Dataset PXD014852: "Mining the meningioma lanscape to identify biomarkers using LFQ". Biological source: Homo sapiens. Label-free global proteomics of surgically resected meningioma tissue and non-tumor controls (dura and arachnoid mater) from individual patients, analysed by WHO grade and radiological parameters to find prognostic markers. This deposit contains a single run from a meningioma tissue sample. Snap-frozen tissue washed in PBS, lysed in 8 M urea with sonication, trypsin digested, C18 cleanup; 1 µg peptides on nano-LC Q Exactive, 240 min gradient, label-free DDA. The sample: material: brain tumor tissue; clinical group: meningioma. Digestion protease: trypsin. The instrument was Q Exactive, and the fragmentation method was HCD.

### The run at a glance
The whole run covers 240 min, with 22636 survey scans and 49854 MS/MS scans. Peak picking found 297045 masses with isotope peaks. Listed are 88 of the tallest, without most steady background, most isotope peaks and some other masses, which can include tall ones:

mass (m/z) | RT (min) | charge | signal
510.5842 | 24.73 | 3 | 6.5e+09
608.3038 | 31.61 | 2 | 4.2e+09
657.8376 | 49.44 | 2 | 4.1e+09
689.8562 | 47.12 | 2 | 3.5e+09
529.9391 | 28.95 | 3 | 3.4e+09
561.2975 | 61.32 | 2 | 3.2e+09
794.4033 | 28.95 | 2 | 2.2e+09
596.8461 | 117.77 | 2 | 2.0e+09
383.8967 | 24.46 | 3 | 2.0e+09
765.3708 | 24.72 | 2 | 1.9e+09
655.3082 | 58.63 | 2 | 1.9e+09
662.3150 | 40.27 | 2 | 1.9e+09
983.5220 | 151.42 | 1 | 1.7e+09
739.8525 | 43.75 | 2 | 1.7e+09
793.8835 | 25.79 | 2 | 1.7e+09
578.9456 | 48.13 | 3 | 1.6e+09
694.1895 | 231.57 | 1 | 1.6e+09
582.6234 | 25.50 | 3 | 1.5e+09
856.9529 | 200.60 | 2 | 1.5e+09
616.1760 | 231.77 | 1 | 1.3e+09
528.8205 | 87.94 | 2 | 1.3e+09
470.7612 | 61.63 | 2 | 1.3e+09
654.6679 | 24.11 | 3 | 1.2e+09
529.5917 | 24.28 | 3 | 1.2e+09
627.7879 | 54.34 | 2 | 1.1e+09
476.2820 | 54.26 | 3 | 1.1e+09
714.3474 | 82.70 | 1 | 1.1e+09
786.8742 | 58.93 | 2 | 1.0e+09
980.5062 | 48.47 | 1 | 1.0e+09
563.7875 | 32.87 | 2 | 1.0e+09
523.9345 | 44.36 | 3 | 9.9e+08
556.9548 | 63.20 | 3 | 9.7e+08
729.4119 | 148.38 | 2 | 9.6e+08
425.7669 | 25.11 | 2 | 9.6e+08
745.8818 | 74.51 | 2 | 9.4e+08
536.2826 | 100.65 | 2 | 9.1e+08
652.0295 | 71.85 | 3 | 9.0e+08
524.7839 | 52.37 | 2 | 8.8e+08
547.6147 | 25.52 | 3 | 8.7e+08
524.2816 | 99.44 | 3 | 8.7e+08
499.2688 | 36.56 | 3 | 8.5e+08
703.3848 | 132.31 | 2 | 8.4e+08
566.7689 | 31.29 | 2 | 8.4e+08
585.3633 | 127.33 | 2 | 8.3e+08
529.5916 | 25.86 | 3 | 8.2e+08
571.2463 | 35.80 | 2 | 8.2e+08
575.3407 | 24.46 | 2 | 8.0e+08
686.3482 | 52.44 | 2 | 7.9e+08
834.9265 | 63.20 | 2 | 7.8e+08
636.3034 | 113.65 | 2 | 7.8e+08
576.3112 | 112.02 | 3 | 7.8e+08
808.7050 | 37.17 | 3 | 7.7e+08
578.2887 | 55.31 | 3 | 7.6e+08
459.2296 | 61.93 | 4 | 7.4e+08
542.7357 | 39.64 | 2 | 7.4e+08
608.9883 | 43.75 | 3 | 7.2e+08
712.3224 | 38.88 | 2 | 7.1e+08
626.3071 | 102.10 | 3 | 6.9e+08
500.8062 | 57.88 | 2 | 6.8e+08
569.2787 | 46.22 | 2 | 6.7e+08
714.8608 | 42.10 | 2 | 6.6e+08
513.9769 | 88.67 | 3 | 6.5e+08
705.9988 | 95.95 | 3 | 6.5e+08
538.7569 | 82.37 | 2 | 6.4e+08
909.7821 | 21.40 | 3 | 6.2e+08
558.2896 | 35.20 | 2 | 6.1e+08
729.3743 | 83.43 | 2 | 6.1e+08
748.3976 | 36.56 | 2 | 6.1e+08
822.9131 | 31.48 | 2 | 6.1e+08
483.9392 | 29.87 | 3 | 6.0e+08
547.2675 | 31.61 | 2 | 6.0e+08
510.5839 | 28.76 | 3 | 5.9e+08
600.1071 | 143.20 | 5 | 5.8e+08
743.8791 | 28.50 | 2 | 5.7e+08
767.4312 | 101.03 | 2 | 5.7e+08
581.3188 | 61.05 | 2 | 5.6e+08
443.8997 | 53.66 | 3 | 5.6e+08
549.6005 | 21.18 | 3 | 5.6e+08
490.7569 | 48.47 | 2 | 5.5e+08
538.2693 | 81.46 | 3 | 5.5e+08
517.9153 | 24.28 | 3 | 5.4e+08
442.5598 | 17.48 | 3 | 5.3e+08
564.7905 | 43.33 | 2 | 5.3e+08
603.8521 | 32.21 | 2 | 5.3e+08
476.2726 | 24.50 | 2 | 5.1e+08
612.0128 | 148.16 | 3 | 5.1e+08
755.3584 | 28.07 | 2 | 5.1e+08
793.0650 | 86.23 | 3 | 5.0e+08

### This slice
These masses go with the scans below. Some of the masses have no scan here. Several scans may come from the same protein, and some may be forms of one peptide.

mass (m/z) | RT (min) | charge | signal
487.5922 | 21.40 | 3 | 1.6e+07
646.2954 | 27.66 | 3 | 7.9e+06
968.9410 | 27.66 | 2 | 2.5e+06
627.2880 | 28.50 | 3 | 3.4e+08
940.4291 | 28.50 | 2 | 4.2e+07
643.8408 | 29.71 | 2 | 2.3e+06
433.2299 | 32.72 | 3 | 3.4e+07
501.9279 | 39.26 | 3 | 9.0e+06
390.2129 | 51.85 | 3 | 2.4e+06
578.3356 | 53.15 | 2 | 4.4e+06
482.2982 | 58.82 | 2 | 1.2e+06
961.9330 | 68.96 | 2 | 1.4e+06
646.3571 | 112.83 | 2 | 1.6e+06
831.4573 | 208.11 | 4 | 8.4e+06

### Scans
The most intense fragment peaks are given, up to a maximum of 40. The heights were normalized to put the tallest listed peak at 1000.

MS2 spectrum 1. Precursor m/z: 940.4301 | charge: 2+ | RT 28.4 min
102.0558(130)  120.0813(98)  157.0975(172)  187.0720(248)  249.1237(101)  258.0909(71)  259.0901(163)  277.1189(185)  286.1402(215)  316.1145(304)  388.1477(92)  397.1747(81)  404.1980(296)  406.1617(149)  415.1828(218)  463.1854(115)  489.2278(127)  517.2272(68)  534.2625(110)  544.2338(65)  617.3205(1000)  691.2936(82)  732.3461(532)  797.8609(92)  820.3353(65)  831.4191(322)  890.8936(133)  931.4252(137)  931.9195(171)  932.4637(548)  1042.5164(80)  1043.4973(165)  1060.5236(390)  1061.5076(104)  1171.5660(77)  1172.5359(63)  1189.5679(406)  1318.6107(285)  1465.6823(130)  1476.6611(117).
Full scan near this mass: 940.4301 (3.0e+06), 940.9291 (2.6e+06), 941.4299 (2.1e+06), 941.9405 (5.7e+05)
Candidate: VGEEFEEQTVDGRPC(cam)K (0.99)
Protein: Cellular retinoic acid-binding protein 2 (CRABP2, P29373)
Fragment annotation:
* 102.0558 = immonium E
* 120.0813 = immonium F
* 157.0975 = b2
* 187.0720 = int GE
* 249.1237 = int EF-CO
* 258.0909 = int PC(cam)
* 277.1189 = int EF
* 286.1402 = b3
* 316.1145 = int GEE
* 397.1747 = b4-H2O
* 404.1980 = y3
* 406.1617 = int EEF
* 415.1828 = b4
* 463.1854 = int GEEF
* 617.3205 = y5
* 691.2936 = b6
* 732.3461 = y6
* 797.8609 = y13 2+
* 820.3353 = b7
* 831.4191 = y7
* 890.8936 = y15 2+
* 931.4252 = parent-H2O 2+
* 931.9195 = parent-NH3 2+
* 932.4637 = y8
* 1042.5164 = y9-H2O
* 1043.4973 = y9-NH3
* 1060.5236 = y9
* 1171.5660 = y10-H2O
* 1172.5359 = y10-NH3
* 1189.5679 = y10
* 1318.6107 = y11
* 1465.6823 = y12
* 1476.6611 = b13

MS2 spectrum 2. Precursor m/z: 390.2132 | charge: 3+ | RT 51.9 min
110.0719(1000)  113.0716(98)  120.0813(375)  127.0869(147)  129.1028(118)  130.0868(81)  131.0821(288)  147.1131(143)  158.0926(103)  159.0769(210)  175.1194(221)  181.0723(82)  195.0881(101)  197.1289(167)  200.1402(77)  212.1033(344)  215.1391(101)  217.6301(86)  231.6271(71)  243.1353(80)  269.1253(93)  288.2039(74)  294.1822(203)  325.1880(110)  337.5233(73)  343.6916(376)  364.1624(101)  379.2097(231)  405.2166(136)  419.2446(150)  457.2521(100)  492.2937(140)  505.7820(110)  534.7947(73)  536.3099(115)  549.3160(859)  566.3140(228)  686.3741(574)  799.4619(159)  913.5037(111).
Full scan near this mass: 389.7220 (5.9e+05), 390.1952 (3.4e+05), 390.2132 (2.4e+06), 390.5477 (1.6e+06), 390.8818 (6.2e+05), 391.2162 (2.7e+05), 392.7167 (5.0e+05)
Candidate: TGPNLHGLFGR (0.99)
Protein: Cytochrome c (CYCS, P99999)
Fragment annotation:
* 110.0719 = immonium H
* 120.0813 = immonium F
* 131.0821 = a2
* 158.0926 = y1-NH3
* 159.0769 = b2
* 175.1194 = y1
* 195.0881 = int HG
* 212.1033 = int PN
* 269.1253 = int GPN
* 325.1880 = int PNL
* 337.5233 = y9 3+
* 343.6916 = y6 2+
* 379.2097 = y3
* 457.2521 = y8 2+
* 492.2937 = y4
* 505.7820 = y9 2+
* 549.3160 = y5
* 686.3741 = y6
* 799.4619 = y7
* 913.5037 = y8

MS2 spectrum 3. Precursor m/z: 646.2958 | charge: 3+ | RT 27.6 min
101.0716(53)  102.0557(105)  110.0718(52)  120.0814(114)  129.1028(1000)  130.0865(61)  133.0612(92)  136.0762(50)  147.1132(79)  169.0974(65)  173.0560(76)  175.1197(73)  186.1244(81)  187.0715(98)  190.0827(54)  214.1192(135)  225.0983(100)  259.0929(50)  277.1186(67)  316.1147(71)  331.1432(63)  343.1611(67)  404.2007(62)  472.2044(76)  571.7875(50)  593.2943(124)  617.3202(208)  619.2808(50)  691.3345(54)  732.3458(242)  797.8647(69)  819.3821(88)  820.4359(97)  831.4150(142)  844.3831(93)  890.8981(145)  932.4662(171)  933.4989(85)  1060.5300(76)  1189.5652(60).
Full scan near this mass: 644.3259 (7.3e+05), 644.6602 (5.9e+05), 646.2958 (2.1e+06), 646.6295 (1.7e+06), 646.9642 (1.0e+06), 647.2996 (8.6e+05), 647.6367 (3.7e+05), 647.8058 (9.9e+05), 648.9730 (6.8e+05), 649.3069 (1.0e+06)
Relative to scan 1, the neutral mass is about 57.02 Da heavier. The peaks in common include scan 1's y5, y6, y7, y8, y9, y10, y13 2+ and y15 2+. Moved by the same mass: that scan's b2 to 214.1192, b3 to 343.1611, b4 to 472.2044.
Candidate: (cam)-VGEEFEEQTVDGRPC(cam)K (0.90)
Protein: Cellular retinoic acid-binding protein 2 (CRABP2, P29373)
Fragment annotation:
* 101.0716 = immonium Q
* 102.0557 = immonium E
* 120.0814 = immonium F
* 129.1028 = a1
* 130.0865 = y1-NH3
* 147.1132 = y1
* 173.0560 = int DG
* 186.1244 = a2
* 187.0715 = int GE
* 214.1192 = b2
* 259.0929 = int EE
* 277.1186 = int EF
* 316.1147 = int GEE
* 343.1611 = b3
* 404.2007 = y3
* 472.2044 = b4
* 617.3202 = y5
* 619.2808 = b5
* 732.3458 = y6
* 797.8647 = y13 2+
* 831.4150 = y7
* 890.8981 = y15 2+
* 932.4662 = y8
* 1060.5300 = y9
* 1189.5652 = y10

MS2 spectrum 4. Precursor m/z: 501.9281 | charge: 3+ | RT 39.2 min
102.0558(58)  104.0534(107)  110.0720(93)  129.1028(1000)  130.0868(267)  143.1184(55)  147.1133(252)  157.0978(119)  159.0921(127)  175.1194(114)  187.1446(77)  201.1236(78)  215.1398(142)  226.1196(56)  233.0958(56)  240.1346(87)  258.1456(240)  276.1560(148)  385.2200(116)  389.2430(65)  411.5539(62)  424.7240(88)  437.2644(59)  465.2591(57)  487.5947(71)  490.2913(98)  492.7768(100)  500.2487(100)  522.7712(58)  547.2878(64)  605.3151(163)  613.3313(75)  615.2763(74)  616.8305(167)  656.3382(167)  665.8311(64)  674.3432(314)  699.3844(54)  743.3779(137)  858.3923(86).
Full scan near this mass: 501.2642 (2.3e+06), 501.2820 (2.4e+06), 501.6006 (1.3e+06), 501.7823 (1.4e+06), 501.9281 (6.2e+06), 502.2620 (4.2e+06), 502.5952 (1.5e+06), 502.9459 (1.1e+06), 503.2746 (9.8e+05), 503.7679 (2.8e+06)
Candidate: (carb)-LDLRDDKDTIEK (0.90)
Protein: Ras-related C3 botulinum toxin substrate 1 (RAC1, P63000) (or a close relative)
Fragment annotation:
* 102.0558 = immonium E
* 129.1028 = a1
* 130.0868 = y1-NH3
* 147.1133 = y1
* 157.0978 = b1
* 187.1446 = int TI-CO
* 215.1398 = int TI
* 258.1456 = y2-H2O
* 276.1560 = y2
* 385.2200 = int DLR
* 389.2430 = y3
* 411.5539 = y10 3+
* 424.7240 = y7 2+
* 490.2913 = y4
* 500.2487 = int DLRD
* 605.3151 = y5
* 616.8305 = y10 2+
* 656.3382 = b5
* 665.8311 = y11-NH3 2+
* 674.3432 = y11 2+

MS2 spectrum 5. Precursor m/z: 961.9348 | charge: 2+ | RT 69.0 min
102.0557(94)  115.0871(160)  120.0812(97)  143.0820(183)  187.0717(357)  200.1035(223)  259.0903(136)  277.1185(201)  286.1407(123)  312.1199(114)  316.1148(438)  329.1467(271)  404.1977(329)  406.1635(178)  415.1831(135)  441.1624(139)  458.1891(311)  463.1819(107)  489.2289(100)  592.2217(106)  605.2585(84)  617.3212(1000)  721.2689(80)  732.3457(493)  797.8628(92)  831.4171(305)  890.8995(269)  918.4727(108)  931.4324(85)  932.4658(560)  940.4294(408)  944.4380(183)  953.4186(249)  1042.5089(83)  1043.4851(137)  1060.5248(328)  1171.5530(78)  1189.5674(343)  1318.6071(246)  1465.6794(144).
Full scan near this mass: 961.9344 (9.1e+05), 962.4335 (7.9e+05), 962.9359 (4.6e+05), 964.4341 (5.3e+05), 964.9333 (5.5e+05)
Relative to scan 3, the neutral mass is about 14.01 Da lighter. Recurring here: scan 3's y5, y6, y7, y8, y9, y10, y13 2+ and y15 2+. Moved by the same mass: scan 3's b2 to 200.1035, b3 to 329.1467, b4 to 458.1891, b5 to 605.2585.
Candidate: (carb)-VGEEFEEQTVDGRPC(cam)K (0.90)
Protein: Cellular retinoic acid-binding protein 2 (CRABP2, P29373)
Fragment annotation:
* 102.0557 = immonium E
* 115.0871 = a1
* 120.0812 = immonium F
* 143.0820 = b1
* 187.0717 = int GE
* 200.1035 = b2
* 277.1185 = int EF
* 316.1148 = int GEE
* 329.1467 = b3
* 404.1977 = y3
* 406.1635 = int EEF
* 458.1891 = b4
* 463.1819 = int GEEF
* 605.2585 = b5
* 617.3212 = y5
* 732.3457 = y6
* 797.8628 = y13 2+
* 831.4171 = y7
* 890.8995 = y15 2+
* 932.4658 = y8
* 953.4186 = parent-NH3 2+
* 1042.5089 = y9-H2O
* 1060.5248 = y9
* 1171.5530 = y10-H2O
* 1189.5674 = y10
* 1318.6071 = y11
* 1465.6794 = y12

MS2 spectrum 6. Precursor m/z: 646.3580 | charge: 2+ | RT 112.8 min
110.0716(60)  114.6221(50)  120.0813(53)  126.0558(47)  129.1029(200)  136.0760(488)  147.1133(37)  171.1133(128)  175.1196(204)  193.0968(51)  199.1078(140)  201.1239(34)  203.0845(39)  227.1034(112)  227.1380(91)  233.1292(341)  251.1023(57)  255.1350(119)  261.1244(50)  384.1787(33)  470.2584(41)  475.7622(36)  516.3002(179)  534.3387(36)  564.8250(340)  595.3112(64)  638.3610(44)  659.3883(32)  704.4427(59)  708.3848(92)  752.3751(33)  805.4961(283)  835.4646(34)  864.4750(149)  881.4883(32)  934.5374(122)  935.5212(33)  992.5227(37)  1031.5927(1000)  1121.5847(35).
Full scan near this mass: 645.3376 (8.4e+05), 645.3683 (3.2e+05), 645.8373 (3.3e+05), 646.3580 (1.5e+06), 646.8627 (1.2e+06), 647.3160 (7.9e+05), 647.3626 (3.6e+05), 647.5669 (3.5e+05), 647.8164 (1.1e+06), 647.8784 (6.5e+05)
Candidate: YPPETGLFLVR (0.99)
Protein: Tyrosine-protein kinase CSK (CSK, P41240)
Fragment annotation:
* 120.0813 = immonium F
* 136.0760 = immonium Y
* 171.1133 = int GL
* 175.1196 = y1
* 199.1078 = int PE-CO
* 227.1034 = int PE
* 233.1292 = a2
* 261.1244 = b2
* 516.3002 = y9 2+
* 534.3387 = y4
* 564.8250 = y10 2+
* 595.3112 = int PPETGL
* 704.4427 = y6
* 805.4961 = y7
* 934.5374 = y8
* 1031.5927 = y9

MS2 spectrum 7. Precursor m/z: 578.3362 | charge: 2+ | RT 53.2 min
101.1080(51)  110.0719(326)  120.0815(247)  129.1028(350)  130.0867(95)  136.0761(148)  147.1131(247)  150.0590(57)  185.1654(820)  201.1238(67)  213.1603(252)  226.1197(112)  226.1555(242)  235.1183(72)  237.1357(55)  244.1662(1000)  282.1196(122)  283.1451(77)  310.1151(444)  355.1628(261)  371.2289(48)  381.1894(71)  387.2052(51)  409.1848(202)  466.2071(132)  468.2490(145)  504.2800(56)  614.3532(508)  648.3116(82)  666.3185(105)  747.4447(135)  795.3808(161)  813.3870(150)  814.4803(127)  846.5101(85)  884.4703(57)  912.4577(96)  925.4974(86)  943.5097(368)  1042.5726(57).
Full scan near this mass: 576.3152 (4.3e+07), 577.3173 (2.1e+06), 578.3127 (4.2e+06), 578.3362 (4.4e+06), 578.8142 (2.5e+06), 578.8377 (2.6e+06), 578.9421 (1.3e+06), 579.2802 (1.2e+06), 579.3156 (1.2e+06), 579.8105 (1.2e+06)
Candidate: LVESLPQEIK (0.99)
Protein: Large ribosomal subunit protein bL12m (MRPL12, P52815)
Fragment annotation:
* 101.1080 = immonium K
* 129.1028 = y1-H2O
* 130.0867 = y1-NH3
* 147.1131 = y1
* 185.1654 = a2
* 213.1603 = b2
* 355.1628 = int PQE
* 371.2289 = y3-H2O
* 468.2490 = int LPQE
* 614.3532 = y5
* 925.4974 = y8-H2O
* 943.5097 = y8
* 1042.5726 = y9

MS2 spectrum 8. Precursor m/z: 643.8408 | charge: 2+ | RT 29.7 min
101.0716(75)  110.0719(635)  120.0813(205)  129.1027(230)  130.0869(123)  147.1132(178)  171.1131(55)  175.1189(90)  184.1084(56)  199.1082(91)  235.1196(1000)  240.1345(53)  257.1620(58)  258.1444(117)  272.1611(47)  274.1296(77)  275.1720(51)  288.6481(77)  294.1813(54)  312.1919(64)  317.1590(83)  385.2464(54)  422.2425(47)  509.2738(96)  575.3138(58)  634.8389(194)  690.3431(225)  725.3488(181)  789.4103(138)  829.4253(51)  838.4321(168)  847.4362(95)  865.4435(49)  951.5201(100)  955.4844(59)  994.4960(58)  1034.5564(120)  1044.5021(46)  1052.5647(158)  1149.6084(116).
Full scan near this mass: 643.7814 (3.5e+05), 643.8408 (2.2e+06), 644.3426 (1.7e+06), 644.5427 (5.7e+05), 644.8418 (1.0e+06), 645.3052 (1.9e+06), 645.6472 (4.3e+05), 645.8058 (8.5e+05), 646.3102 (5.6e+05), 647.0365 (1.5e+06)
Candidate: HPTIISESFQK (0.99)
Protein: T-complex protein 1 subunit delta (CCT4, P50991)
Fragment annotation:
* 101.0716 = immonium Q
* 110.0719 = immonium H
* 120.0813 = immonium F
* 129.1027 = y1-H2O
* 130.0869 = y1-NH3
* 147.1132 = y1
* 171.1131 = int PT-CO
* 199.1082 = int PT
* 235.1196 = b2
* 257.1620 = y2-H2O
* 258.1444 = y2-NH3
* 275.1720 = y2
* 294.1813 = int PTI-H2O
* 312.1919 = int PTI
* 422.2425 = y3
* 509.2738 = y4
* 575.3138 = y10 2+
* 634.8389 = parent-H2O 2+
* 725.3488 = y6
* 838.4321 = y7
* 847.4362 = b8-H2O
* 865.4435 = b8
* 951.5201 = y8
* 994.4960 = b9-H2O
* 1034.5564 = y9-H2O
* 1052.5647 = y9
* 1149.6084 = y10

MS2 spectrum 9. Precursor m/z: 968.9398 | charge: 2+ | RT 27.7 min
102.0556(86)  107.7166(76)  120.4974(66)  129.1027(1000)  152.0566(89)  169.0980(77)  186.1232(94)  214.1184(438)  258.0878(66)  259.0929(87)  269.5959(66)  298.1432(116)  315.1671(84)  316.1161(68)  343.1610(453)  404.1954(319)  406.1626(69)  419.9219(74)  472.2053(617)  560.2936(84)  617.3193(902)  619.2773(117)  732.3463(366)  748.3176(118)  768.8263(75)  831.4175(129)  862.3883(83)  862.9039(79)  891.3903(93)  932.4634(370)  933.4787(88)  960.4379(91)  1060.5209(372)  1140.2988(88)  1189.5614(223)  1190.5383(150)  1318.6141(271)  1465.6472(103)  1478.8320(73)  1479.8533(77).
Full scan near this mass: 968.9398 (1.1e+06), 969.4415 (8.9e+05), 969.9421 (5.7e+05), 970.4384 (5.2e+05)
Same neutral mass as scan 3, in a different charge state and at about the same time. Shared peaks include that scan's b5, y3, y5, y6, y7, y8, y9 and y10.
Candidate: (cam)-VGEEFEEQTVDGRPC(cam)K (0.75)
Protein: Cellular retinoic acid-binding protein 2 (CRABP2, P29373), if the peptide is right
Fragment annotation:
* 102.0556 = immonium E
* 129.1027 = a1
* 186.1232 = a2
* 214.1184 = b2
* 259.0929 = int EE
* 315.1671 = a3
* 316.1161 = int GEE
* 343.1610 = b3
* 404.1954 = y3
* 406.1626 = int EEF
* 472.2053 = b4
* 560.2936 = y4
* 617.3193 = y5
* 619.2773 = b5
* 732.3463 = y6
* 748.3176 = b6
* 831.4175 = y7
* 862.3883 = y14 2+
* 932.4634 = y8
* 960.4379 = parent-NH3 2+
* 1060.5209 = y9
* 1189.5614 = y10
* 1318.6141 = y11

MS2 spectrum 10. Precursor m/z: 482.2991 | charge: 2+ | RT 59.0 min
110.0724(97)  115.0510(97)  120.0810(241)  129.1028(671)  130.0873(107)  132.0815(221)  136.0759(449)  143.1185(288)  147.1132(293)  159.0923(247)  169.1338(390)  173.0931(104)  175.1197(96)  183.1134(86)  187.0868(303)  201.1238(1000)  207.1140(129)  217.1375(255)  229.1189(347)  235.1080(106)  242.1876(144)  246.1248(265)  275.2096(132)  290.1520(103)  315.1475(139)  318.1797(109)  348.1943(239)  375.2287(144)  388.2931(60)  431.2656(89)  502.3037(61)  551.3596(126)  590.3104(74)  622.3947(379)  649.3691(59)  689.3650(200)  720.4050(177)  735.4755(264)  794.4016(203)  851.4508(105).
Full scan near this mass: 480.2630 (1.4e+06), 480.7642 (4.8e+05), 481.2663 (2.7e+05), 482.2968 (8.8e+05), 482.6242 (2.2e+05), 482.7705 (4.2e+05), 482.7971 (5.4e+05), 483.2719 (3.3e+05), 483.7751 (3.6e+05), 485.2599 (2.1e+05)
Candidate: DLIAYLKK (0.99)
Protein: Cytochrome c (CYCS, P99999)
Fragment annotation:
* 129.1028 = y1-H2O
* 130.0873 = y1-NH3
* 136.0759 = immonium Y
* 147.1132 = y1
* 201.1238 = a2
* 229.1189 = b2
* 275.2096 = y2
* 348.1943 = int IAY
* 388.2931 = y3
* 551.3596 = y4
* 622.3947 = y5
* 735.4755 = y6

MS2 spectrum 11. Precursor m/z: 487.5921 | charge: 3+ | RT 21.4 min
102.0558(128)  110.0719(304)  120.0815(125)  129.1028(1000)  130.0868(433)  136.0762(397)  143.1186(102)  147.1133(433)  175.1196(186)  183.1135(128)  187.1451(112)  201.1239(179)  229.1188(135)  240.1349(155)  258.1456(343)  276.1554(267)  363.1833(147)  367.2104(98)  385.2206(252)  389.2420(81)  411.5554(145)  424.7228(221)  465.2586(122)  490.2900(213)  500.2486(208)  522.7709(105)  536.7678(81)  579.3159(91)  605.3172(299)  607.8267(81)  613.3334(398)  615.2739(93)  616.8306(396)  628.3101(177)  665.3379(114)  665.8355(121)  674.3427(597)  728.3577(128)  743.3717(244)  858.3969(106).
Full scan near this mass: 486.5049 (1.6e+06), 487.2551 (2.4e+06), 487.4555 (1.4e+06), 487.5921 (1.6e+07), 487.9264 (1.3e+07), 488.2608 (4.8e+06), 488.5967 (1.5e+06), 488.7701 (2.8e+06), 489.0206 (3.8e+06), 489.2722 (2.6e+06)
Against scan 4, this peptide measures about 43.01 Da lighter. The peaks in common include scan 4's y2, y3, y4, y5, y7 2+, y10 2+, y10 3+ and y11 2+. Shifted by that mass: that scan's b5 to 613.3334.
Candidate: LDLRDDKDTIEK (0.99)
Protein: Ras-related C3 botulinum toxin substrate 1 (RAC1, P63000) (or a close relative)
Fragment annotation:
* 102.0558 = immonium E
* 129.1028 = y1-H2O
* 130.0868 = y1-NH3
* 147.1133 = y1
* 201.1239 = a2
* 229.1188 = b2
* 258.1456 = y2-H2O
* 276.1554 = y2
* 367.2104 = y6 2+
* 385.2206 = int DLR
* 389.2420 = y3
* 411.5554 = y10 3+
* 424.7228 = y7 2+
* 490.2900 = y4
* 500.2486 = int DLRD
* 536.7678 = b9 2+
* 605.3172 = y5
* 607.8267 = y10-H2O 2+
* 613.3334 = b5
* 616.8306 = y10 2+
* 665.3379 = y11-H2O 2+
* 665.8355 = y11-NH3 2+
* 674.3427 = y11 2+
* 728.3577 = b6

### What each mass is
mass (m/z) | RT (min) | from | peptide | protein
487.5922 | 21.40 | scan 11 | LDLRDDKDTIEK | RAC1 (or a close relative)
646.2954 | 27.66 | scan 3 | (cam)-VGEEFEEQTVDGRPC(cam)K | CRABP2
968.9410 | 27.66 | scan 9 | (cam)-VGEEFEEQTVDGRPC(cam)K (uncertain) | CRABP2, if the peptide is right
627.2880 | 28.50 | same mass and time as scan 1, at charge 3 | VGEEFEEQTVDGRPC(cam)K | CRABP2
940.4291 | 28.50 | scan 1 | VGEEFEEQTVDGRPC(cam)K | CRABP2
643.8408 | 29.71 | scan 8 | HPTIISESFQK | CCT4
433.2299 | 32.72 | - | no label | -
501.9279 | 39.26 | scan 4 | (carb)-LDLRDDKDTIEK | RAC1 (or a close relative)
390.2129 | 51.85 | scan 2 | TGPNLHGLFGR | CYCS
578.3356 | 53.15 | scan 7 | LVESLPQEIK | MRPL12
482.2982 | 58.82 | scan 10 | DLIAYLKK | CYCS
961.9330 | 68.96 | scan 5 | (carb)-VGEEFEEQTVDGRPC(cam)K | CRABP2
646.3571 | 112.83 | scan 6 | YPPETGLFLVR | CSK
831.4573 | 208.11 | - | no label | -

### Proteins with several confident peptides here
- Scans 2 and 10: 2 peptides of Cytochrome c (CYCS, P99999). These scans cover residues 29-39 and 94-101 of its 105 residues.